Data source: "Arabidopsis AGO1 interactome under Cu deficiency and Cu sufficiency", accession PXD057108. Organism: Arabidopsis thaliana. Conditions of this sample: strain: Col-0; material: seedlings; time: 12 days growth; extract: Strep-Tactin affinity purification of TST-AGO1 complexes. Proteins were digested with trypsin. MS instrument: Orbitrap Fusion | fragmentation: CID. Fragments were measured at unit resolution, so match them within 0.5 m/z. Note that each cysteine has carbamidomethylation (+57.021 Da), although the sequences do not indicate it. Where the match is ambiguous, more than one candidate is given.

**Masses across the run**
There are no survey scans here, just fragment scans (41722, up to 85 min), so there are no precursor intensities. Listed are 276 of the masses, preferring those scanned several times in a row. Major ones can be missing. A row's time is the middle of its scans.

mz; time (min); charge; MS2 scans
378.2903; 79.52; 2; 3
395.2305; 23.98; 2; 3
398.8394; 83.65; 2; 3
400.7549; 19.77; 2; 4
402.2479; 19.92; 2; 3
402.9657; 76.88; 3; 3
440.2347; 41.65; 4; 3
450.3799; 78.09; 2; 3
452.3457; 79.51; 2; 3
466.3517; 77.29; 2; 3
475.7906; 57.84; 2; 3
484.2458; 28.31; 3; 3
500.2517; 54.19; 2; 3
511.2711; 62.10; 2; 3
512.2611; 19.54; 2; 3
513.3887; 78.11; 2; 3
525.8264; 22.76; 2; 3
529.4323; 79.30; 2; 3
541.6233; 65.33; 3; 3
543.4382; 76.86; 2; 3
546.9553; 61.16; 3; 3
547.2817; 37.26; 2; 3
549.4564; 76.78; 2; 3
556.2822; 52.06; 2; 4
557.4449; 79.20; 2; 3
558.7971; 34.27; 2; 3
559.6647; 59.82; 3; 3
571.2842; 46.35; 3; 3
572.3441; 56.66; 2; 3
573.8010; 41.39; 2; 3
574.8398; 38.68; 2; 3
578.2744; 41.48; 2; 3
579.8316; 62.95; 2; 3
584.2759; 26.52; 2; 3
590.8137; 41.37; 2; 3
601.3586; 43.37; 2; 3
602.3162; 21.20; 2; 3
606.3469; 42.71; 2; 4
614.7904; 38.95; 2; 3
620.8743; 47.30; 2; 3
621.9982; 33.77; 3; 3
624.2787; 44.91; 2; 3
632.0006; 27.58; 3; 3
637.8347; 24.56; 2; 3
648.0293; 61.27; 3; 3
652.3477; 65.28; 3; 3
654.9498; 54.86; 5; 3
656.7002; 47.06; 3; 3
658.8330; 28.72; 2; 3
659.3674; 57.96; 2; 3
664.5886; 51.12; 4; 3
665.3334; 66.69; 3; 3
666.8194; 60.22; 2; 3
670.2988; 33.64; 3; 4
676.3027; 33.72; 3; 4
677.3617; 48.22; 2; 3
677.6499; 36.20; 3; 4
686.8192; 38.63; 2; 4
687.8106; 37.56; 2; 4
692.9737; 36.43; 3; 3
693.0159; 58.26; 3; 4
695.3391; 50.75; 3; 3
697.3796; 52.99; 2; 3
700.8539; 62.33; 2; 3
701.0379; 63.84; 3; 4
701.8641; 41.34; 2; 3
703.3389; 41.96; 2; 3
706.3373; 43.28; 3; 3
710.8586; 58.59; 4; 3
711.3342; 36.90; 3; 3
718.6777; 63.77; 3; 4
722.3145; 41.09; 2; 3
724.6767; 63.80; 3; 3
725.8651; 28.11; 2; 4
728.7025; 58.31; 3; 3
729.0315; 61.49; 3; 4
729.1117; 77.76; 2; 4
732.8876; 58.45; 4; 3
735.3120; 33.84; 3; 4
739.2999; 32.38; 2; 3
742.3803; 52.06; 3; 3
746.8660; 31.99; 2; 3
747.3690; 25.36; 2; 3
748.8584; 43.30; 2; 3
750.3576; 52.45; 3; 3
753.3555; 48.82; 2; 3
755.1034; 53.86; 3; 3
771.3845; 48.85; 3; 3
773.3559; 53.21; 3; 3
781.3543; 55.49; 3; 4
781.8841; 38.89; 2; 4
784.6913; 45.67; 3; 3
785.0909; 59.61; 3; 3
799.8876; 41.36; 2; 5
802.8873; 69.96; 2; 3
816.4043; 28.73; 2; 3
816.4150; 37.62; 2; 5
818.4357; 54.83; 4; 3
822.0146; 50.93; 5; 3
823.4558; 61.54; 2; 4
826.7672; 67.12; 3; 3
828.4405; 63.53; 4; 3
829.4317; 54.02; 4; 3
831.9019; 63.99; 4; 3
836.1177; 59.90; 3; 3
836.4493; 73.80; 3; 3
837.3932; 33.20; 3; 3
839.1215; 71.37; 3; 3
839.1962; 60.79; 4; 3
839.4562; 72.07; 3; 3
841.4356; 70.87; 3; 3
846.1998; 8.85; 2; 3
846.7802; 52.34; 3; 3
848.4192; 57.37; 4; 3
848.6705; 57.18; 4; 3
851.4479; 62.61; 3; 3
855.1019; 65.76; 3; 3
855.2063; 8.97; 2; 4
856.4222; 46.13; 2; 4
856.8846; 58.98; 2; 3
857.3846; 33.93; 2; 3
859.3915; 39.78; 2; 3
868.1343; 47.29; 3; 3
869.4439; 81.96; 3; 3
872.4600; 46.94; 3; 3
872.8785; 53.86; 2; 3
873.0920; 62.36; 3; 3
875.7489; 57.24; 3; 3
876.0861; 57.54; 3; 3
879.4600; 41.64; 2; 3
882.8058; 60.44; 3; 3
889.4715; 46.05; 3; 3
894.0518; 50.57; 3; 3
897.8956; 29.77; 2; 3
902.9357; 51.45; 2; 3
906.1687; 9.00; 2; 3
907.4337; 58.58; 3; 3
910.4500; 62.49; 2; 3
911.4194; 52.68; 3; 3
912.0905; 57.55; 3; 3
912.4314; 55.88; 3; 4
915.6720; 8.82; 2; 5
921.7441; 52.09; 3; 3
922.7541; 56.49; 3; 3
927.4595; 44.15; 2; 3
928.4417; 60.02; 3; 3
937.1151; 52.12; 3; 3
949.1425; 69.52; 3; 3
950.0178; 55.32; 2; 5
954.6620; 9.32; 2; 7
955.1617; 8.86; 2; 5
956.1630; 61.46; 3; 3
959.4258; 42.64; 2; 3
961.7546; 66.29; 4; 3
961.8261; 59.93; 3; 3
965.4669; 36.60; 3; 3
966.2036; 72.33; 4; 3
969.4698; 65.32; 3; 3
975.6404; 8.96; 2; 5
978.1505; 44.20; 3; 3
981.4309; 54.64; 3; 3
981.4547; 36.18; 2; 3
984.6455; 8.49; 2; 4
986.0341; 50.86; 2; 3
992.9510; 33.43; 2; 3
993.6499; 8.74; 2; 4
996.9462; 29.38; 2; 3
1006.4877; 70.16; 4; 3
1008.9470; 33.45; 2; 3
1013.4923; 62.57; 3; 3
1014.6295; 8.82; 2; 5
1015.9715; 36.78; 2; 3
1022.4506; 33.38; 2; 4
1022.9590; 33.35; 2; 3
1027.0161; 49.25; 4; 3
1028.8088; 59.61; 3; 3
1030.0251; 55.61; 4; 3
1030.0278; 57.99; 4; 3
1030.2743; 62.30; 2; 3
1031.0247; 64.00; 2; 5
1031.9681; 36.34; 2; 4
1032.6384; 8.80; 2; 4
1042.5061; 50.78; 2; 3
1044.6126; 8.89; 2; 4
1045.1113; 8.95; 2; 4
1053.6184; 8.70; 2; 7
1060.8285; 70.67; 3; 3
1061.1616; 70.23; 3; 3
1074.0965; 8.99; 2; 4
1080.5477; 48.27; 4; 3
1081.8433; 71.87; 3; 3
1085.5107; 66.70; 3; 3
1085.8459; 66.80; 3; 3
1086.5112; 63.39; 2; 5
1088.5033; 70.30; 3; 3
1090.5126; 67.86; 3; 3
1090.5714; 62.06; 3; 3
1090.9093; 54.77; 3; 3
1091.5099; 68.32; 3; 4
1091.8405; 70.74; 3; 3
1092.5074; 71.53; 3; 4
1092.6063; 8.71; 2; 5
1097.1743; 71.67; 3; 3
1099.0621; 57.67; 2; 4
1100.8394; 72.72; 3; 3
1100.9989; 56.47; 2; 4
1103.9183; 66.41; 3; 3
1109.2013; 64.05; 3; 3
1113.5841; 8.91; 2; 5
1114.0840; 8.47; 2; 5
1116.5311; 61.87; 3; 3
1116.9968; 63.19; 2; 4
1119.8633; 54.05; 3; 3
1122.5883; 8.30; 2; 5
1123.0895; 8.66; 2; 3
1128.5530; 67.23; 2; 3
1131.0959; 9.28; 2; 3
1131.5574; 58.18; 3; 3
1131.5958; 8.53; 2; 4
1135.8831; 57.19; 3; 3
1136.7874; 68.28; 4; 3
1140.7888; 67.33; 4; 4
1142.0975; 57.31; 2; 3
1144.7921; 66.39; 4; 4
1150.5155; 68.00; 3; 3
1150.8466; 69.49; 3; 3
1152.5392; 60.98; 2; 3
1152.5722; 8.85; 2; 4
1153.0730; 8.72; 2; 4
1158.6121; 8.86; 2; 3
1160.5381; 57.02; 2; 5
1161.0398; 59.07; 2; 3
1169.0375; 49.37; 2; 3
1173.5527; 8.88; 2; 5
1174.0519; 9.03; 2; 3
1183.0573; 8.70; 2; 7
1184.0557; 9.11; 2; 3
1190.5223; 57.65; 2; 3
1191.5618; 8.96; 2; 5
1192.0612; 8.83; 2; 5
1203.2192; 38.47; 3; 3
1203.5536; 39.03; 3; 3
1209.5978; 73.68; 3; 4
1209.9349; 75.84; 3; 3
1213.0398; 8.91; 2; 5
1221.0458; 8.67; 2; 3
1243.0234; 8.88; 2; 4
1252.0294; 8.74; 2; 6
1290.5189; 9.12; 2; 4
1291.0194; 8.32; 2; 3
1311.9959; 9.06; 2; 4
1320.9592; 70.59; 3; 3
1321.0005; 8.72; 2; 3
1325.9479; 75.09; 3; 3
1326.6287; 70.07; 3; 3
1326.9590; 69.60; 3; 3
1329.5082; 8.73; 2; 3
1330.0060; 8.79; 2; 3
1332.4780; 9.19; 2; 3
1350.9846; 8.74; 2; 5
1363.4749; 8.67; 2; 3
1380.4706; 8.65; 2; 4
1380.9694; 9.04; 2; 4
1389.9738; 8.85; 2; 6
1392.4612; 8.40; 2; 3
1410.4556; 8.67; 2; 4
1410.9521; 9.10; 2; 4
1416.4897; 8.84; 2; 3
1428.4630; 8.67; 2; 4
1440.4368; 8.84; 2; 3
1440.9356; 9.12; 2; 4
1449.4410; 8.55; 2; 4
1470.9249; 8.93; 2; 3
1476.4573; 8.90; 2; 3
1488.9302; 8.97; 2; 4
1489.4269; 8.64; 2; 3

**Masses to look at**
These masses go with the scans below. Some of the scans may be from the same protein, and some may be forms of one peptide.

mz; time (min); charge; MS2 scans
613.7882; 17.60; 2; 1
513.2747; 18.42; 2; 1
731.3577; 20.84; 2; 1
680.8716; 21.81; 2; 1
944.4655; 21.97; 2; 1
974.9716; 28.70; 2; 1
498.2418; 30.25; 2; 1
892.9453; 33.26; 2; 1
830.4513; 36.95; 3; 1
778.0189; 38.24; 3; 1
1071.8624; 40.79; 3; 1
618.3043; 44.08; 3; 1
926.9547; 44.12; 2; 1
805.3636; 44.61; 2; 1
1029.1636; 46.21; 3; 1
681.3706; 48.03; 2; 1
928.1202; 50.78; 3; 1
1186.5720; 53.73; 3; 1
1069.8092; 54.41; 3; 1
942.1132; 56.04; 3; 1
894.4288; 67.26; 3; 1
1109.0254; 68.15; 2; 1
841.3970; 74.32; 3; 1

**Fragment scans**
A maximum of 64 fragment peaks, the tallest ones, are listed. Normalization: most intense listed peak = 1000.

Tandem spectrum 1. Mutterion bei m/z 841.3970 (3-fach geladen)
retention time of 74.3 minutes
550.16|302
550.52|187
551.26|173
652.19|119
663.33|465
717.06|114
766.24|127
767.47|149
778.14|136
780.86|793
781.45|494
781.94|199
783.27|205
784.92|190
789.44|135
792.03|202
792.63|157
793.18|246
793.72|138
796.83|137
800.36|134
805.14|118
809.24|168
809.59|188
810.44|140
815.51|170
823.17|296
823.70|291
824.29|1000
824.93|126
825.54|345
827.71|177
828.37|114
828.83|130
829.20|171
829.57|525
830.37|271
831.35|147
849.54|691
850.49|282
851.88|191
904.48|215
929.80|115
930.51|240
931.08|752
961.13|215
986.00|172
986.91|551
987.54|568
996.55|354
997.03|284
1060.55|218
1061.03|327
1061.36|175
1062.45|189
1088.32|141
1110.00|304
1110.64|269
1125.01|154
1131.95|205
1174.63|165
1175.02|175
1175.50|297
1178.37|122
Peak assignments: 550.16 (y4) | 663.33 (y5) | 849.54 (y7) | 805.14 (y13++) | 997.03 (y16++) | 780.86 (b13++) | 986.91 (b17++) | 1060.55 (b18++) | 1125.01 (b19++) | 1174.63 (b20++) | 930.51 (b16++ or y15-H2O++) | 850.49 (y7 iso1)
Best candidate: DVGEEDLRDLCEEIGEIFEVR
Certainty: firm
Other possibilities: none in contention
Source protein: Heterogeneous nuclear ribonucleoprotein Q (LIF2, Q9ASP6)

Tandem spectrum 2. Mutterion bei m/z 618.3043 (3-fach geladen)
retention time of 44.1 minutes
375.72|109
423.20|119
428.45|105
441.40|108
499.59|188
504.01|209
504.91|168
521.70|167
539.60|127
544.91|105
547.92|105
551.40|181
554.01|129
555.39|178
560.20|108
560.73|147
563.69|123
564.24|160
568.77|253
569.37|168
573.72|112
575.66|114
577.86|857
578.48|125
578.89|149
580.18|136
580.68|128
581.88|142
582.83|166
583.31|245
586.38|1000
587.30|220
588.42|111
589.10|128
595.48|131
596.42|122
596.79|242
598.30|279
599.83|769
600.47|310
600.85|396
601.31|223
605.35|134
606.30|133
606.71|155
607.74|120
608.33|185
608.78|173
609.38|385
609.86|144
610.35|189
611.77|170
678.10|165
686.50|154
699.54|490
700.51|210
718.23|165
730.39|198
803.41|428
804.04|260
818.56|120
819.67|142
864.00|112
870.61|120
Peak assignments: 428.45 (y4) | 499.59 (y5) | 586.38 (y6) | 699.54 (y7) | 803.41 (y14++) | 577.86 (b9++) | 678.10 (b11++) | 587.30 (y6 iso1) | 700.51 (y7 iso1)
Best candidate: SCFEDNKCLISAPALK
Certainty: good
Other possibilities: none in contention
Source protein: Cytosolic Fe-S cluster assembly factor NBP35 (NBP35, Q8H1Q2)

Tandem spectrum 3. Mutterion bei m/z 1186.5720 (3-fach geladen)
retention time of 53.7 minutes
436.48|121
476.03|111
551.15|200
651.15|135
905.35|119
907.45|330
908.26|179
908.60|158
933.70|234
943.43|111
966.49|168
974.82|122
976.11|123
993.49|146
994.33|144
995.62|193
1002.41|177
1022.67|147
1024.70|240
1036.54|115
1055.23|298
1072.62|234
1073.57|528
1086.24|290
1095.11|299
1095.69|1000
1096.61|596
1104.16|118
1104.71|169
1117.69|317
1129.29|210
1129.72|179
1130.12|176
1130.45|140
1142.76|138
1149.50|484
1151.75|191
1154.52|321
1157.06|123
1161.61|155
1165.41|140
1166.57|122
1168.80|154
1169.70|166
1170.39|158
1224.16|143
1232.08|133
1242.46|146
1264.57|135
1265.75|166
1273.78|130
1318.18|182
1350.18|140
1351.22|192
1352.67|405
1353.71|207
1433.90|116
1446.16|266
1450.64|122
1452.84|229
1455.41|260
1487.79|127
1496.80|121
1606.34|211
Peak assignments: 551.15 (y5) | 907.45 (y9) | 1095.69 (y11) | 1265.75 (y13) | 1352.67 (y14) | 1350.18 (y27++) | 1450.64 (y29++) | 974.82 (b20++) | 1273.78 (b27-H2O++) | 1232.08 (b26++ or y25-H2O++) | 908.26 (y9 iso1) | 1096.61 (y11 iso1) | 1353.71 (y14 iso1)
Best candidate: TSGGNGGQSIAFSNKQDLADASVSAVTSGSIVDSSSR
Certainty: good
Other possibilities: none in contention
Source protein: Protein TIME FOR COFFEE (TIC, Q94KE2)

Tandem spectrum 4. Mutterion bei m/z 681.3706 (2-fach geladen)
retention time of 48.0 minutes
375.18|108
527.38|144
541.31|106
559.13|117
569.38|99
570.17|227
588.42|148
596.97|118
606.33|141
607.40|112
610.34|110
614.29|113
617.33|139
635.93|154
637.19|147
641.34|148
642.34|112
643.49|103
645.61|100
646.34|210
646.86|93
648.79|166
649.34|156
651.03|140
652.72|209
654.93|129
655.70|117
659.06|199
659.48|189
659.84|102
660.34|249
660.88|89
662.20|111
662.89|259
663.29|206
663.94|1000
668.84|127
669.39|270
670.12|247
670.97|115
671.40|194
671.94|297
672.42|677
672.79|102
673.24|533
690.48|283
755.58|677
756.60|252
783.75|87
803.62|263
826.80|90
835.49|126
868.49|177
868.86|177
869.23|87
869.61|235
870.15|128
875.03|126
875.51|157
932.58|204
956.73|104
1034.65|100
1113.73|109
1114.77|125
Peak assignments: 527.38 (y5) | 690.48 (y6) | 803.62 (y7) | 932.58 (y8) | 835.49 (b8) | 541.31 (b6-H2O)
Best candidate: AAADTEIYPLAVK
Certainty: firm
Other possibilities: none in contention
Source protein: Probable E3 ubiquitin-protein ligase LOG2 (LOG2, Q9S752)

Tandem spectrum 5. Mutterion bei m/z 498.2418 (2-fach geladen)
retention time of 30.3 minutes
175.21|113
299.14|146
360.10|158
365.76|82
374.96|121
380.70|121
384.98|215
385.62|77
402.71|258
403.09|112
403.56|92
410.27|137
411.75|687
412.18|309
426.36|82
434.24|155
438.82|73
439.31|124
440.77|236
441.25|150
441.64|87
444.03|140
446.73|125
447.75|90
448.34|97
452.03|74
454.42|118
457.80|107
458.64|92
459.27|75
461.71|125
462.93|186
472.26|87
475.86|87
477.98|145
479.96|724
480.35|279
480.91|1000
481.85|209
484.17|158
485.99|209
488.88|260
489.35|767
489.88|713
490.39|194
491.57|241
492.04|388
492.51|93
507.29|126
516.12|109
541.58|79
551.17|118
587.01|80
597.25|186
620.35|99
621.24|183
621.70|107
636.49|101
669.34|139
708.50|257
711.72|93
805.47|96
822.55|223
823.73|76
Peak assignments: 175.21 (y1) | 360.10 (y3) | 507.29 (y4) | 621.24 (y5) | 708.50 (y6) | 822.55 (y7) | 411.75 (y7++) | 374.96 (b3) | 489.35 (prec-H2O++) | 823.73 (y7 iso1)
Best candidate: [+42.0106]-MNSNFGKR
Certainty: firm
Other possibilities: none in contention
Source protein: Tetratricopeptide repeat (TPR)-like superfamily protein (At3g16760, A0A654F7W2)

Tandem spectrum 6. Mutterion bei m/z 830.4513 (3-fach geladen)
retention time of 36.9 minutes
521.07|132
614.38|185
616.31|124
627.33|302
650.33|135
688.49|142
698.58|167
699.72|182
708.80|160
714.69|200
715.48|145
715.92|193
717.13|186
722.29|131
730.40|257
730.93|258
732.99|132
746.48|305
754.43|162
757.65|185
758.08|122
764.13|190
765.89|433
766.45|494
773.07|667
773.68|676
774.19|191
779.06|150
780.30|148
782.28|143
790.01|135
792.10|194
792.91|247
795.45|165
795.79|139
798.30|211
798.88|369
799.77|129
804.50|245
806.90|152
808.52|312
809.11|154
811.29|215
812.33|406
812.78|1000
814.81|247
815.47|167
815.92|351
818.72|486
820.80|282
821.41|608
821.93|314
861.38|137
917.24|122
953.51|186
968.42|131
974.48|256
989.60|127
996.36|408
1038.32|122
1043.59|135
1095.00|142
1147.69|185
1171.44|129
Peak assignments: 1147.69 (y10) | 765.89 (y14++) | 1038.32 (y19++) | 815.47 (y7-H2O) | 730.40 (y13++ or y20+++)
Best candidate: VTTIKSEAEAPSKSQVPFSNQLK
Certainty: good
Other possibilities: none in contention
Source protein: Protein TIME FOR COFFEE (TIC, Q94KE2)

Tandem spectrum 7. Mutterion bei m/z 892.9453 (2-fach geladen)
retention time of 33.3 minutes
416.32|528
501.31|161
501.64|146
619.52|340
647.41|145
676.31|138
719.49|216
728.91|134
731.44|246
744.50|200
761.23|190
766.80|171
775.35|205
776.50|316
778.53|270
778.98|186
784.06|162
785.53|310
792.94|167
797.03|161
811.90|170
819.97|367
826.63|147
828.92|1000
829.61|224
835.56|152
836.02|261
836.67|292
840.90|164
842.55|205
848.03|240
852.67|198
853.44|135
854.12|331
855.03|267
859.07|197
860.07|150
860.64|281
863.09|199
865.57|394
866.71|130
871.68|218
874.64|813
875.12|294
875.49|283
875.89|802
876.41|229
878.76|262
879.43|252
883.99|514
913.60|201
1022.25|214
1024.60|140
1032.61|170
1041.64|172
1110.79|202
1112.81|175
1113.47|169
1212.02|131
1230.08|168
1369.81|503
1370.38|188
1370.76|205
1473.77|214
Peak assignments: 416.32 (y3) | 776.50 (y7) | 913.60 (y8) | 1041.64 (y9) | 1112.81 (y10) | 792.94 (y14++) | 744.50 (b7) | 1369.81 (b13) | 819.97 (b15++) | 1024.60 (y9-NH3) | 883.99 (prec-H2O++)
Best candidate: SIEEDVAQHTSGDLRK
Certainty: firm
Other possibilities: none in contention
Source protein: Annexin D2 (ANN2, Q9XEE2)

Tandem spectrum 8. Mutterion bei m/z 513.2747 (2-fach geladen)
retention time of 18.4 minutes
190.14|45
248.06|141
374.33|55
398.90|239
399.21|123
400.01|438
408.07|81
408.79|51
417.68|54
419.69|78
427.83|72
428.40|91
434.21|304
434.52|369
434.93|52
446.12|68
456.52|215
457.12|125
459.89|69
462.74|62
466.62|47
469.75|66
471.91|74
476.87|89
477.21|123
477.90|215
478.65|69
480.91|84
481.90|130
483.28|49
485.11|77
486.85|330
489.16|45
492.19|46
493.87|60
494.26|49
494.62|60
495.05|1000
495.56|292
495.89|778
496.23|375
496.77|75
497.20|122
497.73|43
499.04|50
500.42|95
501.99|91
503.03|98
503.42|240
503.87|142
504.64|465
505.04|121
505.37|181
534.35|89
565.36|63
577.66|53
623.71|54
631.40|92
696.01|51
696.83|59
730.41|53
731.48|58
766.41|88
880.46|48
Peak assignments: 374.33 (y3) | 503.42 (y4) | 631.40 (y5) | 730.41 (y6) | 434.52 (y7++) | 505.37 (b5-H2O) | 504.64 (prec-H2O++)
Best candidate: SAHVQELNK
Certainty: good
Other possibilities: none in contention
Source protein: Protein BLISTER (BLI, Q9LIQ9)

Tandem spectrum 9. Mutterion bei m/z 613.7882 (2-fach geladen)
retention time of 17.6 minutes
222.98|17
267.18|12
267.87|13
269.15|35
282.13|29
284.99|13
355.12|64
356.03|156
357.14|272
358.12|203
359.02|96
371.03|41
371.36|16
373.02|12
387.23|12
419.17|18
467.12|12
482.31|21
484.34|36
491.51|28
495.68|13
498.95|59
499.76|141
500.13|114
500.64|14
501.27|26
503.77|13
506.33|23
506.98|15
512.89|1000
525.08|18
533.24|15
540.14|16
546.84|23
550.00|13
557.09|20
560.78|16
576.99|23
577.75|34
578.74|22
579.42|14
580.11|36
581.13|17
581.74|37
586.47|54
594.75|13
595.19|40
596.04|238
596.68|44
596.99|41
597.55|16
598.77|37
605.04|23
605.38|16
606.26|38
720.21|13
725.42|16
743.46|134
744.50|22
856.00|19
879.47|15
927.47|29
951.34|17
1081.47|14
Peak assignments: 491.51 (y4) | 606.26 (y5) | 743.46 (y6) | 927.47 (y8) | 512.89 (y9++) | 371.03 (b4) | 484.34 (b5) | 282.13 (b3-H2O) | 605.04 (prec-H2O++) | 744.50 (y6 iso1)
Best candidate: SDPAIHDSQEK
Certainty: firm
Other possibilities: none in contention
Source protein: Protein TIME FOR COFFEE (TIC, Q94KE2)

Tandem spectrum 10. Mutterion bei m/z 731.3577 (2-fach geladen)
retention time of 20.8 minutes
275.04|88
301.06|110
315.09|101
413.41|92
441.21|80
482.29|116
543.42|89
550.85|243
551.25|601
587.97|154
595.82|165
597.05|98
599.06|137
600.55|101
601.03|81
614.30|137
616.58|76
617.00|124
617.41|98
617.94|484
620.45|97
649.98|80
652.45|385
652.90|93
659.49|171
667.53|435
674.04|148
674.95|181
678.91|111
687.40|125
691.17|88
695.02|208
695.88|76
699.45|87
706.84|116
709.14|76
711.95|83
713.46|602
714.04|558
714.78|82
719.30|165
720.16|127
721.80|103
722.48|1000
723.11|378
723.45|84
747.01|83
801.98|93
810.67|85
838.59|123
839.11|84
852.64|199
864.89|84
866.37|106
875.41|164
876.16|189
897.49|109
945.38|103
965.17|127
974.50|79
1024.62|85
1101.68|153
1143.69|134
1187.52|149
Peak assignments: 852.64 (y7) | 1143.69 (y9) | 652.45 (y10++) | 482.29 (b4) | 838.59 (b7) | 1024.62 (b9) | 1187.52 (b10) | 301.06 (b3-H2O) | 722.48 (prec-H2O++)
Best candidate: ASCYKEVGEYKK
Certainty: firm
Other possibilities: none in contention
Source protein: Tetratricopeptide repeat (TPR)-like superfamily protein (At3g16760, A0A654F7W2)

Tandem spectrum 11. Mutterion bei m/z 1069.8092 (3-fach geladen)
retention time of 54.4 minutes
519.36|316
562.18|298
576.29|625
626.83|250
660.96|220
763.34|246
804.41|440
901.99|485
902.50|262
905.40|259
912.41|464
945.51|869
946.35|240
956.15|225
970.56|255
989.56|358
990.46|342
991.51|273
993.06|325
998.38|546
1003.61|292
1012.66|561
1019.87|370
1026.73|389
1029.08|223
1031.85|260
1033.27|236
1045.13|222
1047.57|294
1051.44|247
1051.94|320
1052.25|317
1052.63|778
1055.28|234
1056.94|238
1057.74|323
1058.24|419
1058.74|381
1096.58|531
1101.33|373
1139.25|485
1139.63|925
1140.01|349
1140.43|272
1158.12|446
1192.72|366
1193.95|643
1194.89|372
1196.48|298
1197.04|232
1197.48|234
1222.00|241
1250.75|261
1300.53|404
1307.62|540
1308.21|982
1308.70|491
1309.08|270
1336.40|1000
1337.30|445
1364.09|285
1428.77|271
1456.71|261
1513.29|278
Peak assignments: 519.36 (y5) | 576.29 (y6) | 1192.72 (y12) | 1336.40 (y14) | 1139.25 (y24++) | 1196.48 (y25++) | 970.56 (y10-H2O) | 1337.30 (y14 iso1)
Best candidate: TGGGM[+15.9949]GYSSNPSGFSGGYTSSGGFNANLGGPSMK isolated at M+3
Certainty: speculative
Other possibilities: TGGGMGYSSNPSGFSGGYTSSGGFNANLGGPSM[+15.9949]K isolated at M+3 (speculative); TGGGMGYSSNPSGFSGGYTSSGGFN[+0.9840]ANLGGPSM[+15.9949]K isolated at M+2 (speculative)
Source protein: Tetratricopeptide repeat (TPR)-like superfamily protein (At3g16760, A0A654F7W2), if the peptide is right

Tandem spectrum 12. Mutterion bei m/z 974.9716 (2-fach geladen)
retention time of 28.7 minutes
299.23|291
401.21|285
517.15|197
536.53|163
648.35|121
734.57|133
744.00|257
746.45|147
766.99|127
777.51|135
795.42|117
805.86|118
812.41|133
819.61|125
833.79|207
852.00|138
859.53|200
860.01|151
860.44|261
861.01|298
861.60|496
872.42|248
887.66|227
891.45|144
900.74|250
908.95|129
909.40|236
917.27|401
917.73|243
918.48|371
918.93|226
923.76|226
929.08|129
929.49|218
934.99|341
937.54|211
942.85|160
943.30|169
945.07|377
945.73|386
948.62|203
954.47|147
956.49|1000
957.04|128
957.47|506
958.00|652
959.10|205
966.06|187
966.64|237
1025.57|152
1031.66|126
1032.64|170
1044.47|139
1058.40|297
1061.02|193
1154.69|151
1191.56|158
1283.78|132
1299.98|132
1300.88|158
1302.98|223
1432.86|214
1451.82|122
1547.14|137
Peak assignments: 861.60 (y8) | 861.01 (y17++) | 1031.66 (b10) | 401.21 (y4-NH3) | 872.42 (b8-NH3) | 966.06 (prec-H2O++)
Best candidate: MPSTSKQEAAGNDLTEAAK
Certainty: good
Other possibilities: none in contention
Source protein: Protein TIME FOR COFFEE (TIC, Q94KE2)

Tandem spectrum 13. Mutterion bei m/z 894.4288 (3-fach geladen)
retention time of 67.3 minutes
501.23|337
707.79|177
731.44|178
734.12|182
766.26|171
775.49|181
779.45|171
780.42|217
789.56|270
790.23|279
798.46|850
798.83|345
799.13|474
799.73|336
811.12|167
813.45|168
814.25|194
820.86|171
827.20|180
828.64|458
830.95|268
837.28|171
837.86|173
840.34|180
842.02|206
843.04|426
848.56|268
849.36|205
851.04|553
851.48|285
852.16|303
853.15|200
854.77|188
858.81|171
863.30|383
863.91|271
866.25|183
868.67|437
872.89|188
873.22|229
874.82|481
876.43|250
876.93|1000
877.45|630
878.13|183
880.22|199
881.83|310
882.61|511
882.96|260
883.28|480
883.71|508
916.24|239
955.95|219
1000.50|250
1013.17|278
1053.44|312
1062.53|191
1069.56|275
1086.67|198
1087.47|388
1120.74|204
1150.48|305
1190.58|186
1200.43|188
Peak assignments: 851.48 (y9) | 798.46 (y16++) | 883.28 (y18++) | 955.95 (y20++) | 1086.67 (b12) | 916.24 (b19++ or b10)
Best candidate: NMAGGNLNGSGLPSNSDPFGSLVGFGSK
Certainty: tentative
Other possibilities: none in contention
Source protein: Tetratricopeptide repeat (TPR)-like superfamily protein (At3g16760, A0A654F7W2), if the peptide is right

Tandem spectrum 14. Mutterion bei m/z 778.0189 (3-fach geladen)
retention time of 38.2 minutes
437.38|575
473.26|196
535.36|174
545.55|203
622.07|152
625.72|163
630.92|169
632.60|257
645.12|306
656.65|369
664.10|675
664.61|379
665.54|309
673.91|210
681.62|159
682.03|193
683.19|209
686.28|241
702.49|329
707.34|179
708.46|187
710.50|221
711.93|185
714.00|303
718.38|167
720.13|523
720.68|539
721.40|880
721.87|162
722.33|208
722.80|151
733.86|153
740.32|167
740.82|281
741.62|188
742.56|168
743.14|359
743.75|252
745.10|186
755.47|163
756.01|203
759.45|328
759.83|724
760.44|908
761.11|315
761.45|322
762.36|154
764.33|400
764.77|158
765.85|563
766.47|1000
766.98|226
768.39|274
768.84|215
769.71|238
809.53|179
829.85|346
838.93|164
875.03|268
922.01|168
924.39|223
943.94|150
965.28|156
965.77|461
Peak assignments: 708.46 (y5) | 809.53 (y6) | 924.39 (y7) | 673.91 (y11++) | 838.93 (y14++)
Best candidate: ALAESLASENSSM[+15.9949]TDTYNQQR
Certainty: good
Other possibilities: none in contention
Source protein: Protein BLISTER (BLI, Q9LIQ9)

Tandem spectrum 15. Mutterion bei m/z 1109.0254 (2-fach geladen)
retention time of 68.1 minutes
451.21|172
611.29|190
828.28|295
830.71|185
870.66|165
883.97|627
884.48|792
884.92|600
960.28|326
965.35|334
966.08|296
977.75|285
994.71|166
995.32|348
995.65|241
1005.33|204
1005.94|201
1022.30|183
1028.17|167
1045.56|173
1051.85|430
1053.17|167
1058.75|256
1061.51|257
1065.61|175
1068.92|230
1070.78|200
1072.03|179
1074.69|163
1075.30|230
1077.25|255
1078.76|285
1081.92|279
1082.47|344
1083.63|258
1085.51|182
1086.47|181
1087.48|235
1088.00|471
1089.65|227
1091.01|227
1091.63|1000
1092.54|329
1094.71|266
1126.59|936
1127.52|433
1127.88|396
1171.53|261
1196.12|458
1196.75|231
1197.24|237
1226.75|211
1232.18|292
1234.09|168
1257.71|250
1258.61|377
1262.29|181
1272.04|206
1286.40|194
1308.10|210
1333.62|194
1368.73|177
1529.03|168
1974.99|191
Peak assignments: 1126.59 (y10) | 1257.71 (y11) | 883.97 (y17++) | 965.35 (y18++) | 1022.30 (y19++) | 1065.61 (y20++) | 451.21 (b4) | 1091.63 (b11) | 1074.69 (b11-NH3) | 1171.53 (b12-NH3) | 1092.54 (b11 iso1) | 1127.52 (y10 iso1)
Best candidate: SSLYPAANGVMPGFTDFSMPK
Certainty: good
Other possibilities: none in contention
Source protein: Protein BLISTER (BLI, Q9LIQ9)

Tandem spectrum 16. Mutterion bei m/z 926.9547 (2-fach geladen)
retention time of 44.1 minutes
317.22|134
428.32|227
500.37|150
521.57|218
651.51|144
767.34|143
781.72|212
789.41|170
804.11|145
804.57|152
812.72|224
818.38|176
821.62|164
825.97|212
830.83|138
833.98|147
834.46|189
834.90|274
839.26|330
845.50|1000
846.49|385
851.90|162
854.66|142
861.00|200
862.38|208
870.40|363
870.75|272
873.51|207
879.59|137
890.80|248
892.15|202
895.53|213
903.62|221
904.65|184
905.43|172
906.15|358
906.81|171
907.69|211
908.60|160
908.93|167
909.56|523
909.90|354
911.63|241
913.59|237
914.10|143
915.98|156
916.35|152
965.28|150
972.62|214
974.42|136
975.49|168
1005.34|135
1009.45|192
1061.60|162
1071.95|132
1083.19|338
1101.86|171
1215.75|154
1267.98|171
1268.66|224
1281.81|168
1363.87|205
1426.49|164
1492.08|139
Peak assignments: 428.32 (y4) | 812.72 (y8) | 972.62 (y9)
Best candidate: SCFEDNKCLISAPALK
Certainty: good
Other possibilities: none in contention
Source protein: Cytosolic Fe-S cluster assembly factor NBP35 (NBP35, Q8H1Q2)

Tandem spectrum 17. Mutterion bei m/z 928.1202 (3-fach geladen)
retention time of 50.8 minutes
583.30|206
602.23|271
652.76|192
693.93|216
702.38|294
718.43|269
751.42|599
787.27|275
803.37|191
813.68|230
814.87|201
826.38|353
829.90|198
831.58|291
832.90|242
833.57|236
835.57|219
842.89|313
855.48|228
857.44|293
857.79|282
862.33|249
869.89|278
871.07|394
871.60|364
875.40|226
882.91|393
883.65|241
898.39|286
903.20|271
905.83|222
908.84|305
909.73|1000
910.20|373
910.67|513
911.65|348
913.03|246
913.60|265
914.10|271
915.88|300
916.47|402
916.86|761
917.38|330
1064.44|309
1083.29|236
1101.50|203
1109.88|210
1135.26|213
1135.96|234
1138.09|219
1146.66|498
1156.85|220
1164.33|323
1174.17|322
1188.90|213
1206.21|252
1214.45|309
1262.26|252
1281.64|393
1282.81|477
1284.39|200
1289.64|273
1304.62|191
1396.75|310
Peak assignments: 1281.64 (y12) | 1396.75 (y13) | 1206.21 (y23++) | 602.23 (b5) | 787.27 (b7) | 916.47 (b8) | 693.93 (b13++) | 751.42 (b14++) | 1146.66 (b21++) | 898.39 (b8-H2O)
Best candidate: SRQDDGQESVGKVDFSNSLELIGSSK
Certainty: good
Other possibilities: none in contention
Source protein: Protein BLISTER (BLI, Q9LIQ9)

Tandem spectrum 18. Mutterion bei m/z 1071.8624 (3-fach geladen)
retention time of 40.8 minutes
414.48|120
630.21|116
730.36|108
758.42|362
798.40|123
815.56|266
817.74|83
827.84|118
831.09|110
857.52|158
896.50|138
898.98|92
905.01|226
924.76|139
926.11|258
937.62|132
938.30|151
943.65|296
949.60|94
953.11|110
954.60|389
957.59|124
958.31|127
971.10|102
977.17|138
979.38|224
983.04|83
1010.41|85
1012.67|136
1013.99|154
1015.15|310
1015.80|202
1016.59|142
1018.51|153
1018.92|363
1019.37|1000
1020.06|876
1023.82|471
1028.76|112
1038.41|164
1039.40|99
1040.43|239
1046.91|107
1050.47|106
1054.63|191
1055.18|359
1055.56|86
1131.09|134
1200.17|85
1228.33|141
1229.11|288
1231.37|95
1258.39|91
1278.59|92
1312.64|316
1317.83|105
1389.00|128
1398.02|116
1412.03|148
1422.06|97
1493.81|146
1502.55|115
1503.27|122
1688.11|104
Peak assignments: 414.48 (y4) | 815.56 (y8) | 943.65 (y10) | 1688.11 (y18) | 630.21 (b6) | 758.42 (b7) | 954.60 (b9) | 971.10 (b18++) | 1200.17 (b24++) | 1054.63 (y12-NH3) | 937.62 (b9-NH3)
Best candidate: KASQNTQPVDNSQQSVIDSDGAGASISNGPLK
Certainty: good
Other possibilities: none in contention
Source protein: Protein BLISTER (BLI, Q9LIQ9)

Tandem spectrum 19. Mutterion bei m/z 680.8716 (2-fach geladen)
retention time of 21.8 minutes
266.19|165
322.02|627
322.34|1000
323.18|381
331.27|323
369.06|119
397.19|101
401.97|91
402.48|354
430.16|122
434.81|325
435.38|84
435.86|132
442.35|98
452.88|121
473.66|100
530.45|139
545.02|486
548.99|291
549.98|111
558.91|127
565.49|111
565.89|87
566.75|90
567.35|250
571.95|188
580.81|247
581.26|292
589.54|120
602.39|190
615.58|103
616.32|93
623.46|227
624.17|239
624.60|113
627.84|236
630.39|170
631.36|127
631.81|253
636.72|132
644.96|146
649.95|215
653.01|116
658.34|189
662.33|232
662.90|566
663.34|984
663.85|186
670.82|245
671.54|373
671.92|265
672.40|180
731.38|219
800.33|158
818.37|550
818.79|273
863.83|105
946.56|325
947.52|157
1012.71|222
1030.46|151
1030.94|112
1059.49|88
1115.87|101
Peak assignments: 331.27 (y3) | 402.48 (y4) | 602.39 (y6) | 731.38 (y7) | 818.37 (y8) | 946.56 (y9) | 1059.49 (y10) | 530.45 (y10++) | 630.39 (b6) | 1030.46 (b10) | 397.19 (b4-H2O) | 671.54 (prec-H2O++) | 947.52 (y9 iso1)
Best candidate: VTTIKSEAEAPSK
Certainty: firm
Other possibilities: none in contention
Source protein: Protein TIME FOR COFFEE (TIC, Q94KE2)

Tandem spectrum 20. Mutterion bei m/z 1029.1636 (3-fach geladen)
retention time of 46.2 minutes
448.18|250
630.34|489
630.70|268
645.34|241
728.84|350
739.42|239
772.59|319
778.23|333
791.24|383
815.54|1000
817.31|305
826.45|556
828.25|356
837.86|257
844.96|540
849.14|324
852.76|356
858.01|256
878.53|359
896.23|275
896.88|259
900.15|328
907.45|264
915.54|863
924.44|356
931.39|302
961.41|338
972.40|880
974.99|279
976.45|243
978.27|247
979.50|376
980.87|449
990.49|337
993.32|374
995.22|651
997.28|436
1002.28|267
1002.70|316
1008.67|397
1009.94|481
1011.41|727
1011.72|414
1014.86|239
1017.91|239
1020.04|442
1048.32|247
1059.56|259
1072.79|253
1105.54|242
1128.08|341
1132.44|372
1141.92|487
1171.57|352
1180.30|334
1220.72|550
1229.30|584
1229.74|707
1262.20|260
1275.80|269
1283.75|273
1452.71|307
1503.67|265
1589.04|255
Relative to scan 18, the neutral mass is about 128.10 Da lighter. Recurring here: scan 18's y8. Moved by the same mass: scan 18's b7 to 630.34 (b6 here), b9 to 826.45 (b8 here).
Peak assignments: 815.54 (y8) | 1014.86 (y11) | 972.40 (y20++) | 1180.30 (y24++) | 630.34 (b6) | 826.45 (b8) | 1283.75 (y26-H2O++)
Best candidate: ASQNTQPVDNSQQSVIDSDGAGASISNGPLK
Certainty: good
Other possibilities: none in contention
Source protein: Protein BLISTER (BLI, Q9LIQ9)

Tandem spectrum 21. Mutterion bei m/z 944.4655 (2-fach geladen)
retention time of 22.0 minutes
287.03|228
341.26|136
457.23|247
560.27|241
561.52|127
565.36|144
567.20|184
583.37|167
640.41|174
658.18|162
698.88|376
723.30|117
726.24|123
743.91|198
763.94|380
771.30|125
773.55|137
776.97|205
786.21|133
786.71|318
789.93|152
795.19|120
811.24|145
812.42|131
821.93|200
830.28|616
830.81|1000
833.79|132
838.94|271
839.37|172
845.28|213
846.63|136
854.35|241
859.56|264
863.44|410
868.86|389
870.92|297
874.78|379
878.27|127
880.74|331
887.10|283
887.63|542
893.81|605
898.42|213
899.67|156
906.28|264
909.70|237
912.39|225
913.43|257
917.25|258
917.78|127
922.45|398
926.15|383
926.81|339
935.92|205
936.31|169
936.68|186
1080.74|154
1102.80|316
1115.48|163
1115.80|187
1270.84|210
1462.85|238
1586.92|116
Peak assignments: 560.27 (y4) | 786.71 (y6) | 1115.80 (y9) | 773.55 (b10) | 1102.80 (b13) | 1270.84 (y11-NH3) | 583.37 (b8-H2O) | 887.63 (y7 or b11) | 935.92 (prec-H2O++)
Best candidate: SGSIGGAATANNTPEEQRK
Certainty: good
Other possibilities: none in contention
Source protein: Protein TIME FOR COFFEE (TIC, Q94KE2)

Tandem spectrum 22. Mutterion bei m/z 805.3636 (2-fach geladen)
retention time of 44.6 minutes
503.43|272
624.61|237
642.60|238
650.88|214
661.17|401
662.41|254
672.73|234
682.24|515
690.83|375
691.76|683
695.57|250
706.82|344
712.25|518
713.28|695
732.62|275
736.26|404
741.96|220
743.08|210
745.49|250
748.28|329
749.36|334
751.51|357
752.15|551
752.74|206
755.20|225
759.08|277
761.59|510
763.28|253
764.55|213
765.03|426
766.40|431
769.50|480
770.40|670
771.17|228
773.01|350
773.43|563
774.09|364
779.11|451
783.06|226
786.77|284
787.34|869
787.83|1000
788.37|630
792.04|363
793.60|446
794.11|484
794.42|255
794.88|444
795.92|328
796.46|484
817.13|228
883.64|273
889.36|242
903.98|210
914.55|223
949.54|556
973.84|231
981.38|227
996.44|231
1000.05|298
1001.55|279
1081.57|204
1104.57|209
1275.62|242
Peak assignments: 503.43 (y4) | 751.51 (y6) | 949.54 (y8) | 1275.62 (y11) | 661.17 (b6) | 796.46 (prec-H2O++)
Best candidate: CSSPNDPTTFLDQK
Certainty: good
Other possibilities: none in contention
Source protein: Peroxidase 44 (PER44, Q93V93)

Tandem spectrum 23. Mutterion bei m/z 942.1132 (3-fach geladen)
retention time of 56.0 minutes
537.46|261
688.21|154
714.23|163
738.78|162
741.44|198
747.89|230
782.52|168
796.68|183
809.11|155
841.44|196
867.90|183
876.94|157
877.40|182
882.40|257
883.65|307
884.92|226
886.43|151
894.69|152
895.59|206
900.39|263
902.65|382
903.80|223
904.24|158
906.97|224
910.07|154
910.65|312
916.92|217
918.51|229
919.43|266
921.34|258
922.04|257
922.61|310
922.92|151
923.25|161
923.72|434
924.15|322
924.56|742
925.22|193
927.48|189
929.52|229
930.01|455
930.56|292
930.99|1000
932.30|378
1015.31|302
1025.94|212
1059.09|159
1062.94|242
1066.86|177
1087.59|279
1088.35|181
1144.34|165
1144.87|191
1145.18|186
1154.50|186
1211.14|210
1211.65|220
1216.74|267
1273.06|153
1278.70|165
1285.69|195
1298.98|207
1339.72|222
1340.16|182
Peak assignments: nothing assigned
Best candidate: not identified

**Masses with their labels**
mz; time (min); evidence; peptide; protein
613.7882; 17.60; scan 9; SDPAIHDSQEK; TIC
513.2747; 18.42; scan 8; SAHVQELNK; BLI
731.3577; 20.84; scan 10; ASCYKEVGEYKK; Tetratricopeptide repeat (TPR)-like superfamily protein (A0A654F7W2)
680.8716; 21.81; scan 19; VTTIKSEAEAPSK; TIC
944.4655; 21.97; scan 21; SGSIGGAATANNTPEEQRK; TIC
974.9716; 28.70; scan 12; MPSTSKQEAAGNDLTEAAK; TIC
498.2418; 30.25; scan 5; [+42.0106]-MNSNFGKR; Tetratricopeptide repeat (TPR)-like superfamily protein (A0A654F7W2)
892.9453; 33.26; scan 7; SIEEDVAQHTSGDLRK; ANN2
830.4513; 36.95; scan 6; VTTIKSEAEAPSKSQVPFSNQLK; TIC
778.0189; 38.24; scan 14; ALAESLASENSSM[+15.9949]TDTYNQQR; BLI
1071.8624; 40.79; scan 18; KASQNTQPVDNSQQSVIDSDGAGASISNGPLK; BLI
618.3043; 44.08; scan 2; SCFEDNKCLISAPALK; NBP35
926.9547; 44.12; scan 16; SCFEDNKCLISAPALK; NBP35
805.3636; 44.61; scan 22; CSSPNDPTTFLDQK; PER44
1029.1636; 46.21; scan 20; ASQNTQPVDNSQQSVIDSDGAGASISNGPLK; BLI
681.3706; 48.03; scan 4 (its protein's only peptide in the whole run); AAADTEIYPLAVK; LOG2 (rests on one peptide)
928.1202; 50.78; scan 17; SRQDDGQESVGKVDFSNSLELIGSSK; BLI
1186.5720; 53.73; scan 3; TSGGNGGQSIAFSNKQDLADASVSAVTSGSIVDSSSR; TIC
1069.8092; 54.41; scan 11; TGGGM[+15.9949]GYSSNPSGFSGGYTSSGGFNANLGGPSMK isolated at M+3 (only a guess); Tetratricopeptide repeat (TPR)-like superfamily protein (A0A654F7W2), if the peptide is right
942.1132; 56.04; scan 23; no label; -
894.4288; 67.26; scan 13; NMAGGNLNGSGLPSNSDPFGSLVGFGSK (uncertain); Tetratricopeptide repeat (TPR)-like superfamily protein (A0A654F7W2), if the peptide is right
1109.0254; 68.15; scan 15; SSLYPAANGVMPGFTDFSMPK; BLI
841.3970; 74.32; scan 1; DVGEEDLRDLCEEIGEIFEVR; LIF2

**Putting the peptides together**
- Scans 3, 6, 9, 12, 19 and 21: 6 peptides of Protein TIME FOR COFFEE (TIC, Q94KE2). These scans cover residues 322-340, 398-420, 536-546, 1093-1111 and 1120-1156 of its 1550 residues.
- Scans 5 and 10: 2 peptides of Tetratricopeptide repeat (TPR)-like superfamily protein (At3g16760, A0A654F7W2). These scans cover residues 1-8 and 400-411 of its 475 residues. Scans 11 and 13 may belong here too.
- Scans 8, 14, 15, 17, 18 and 20: 6 peptides of Protein BLISTER (BLI, Q9LIQ9). These scans cover residues 34-65, 98-123, 334-354, 385-405 and 630-638 of its 714 residues.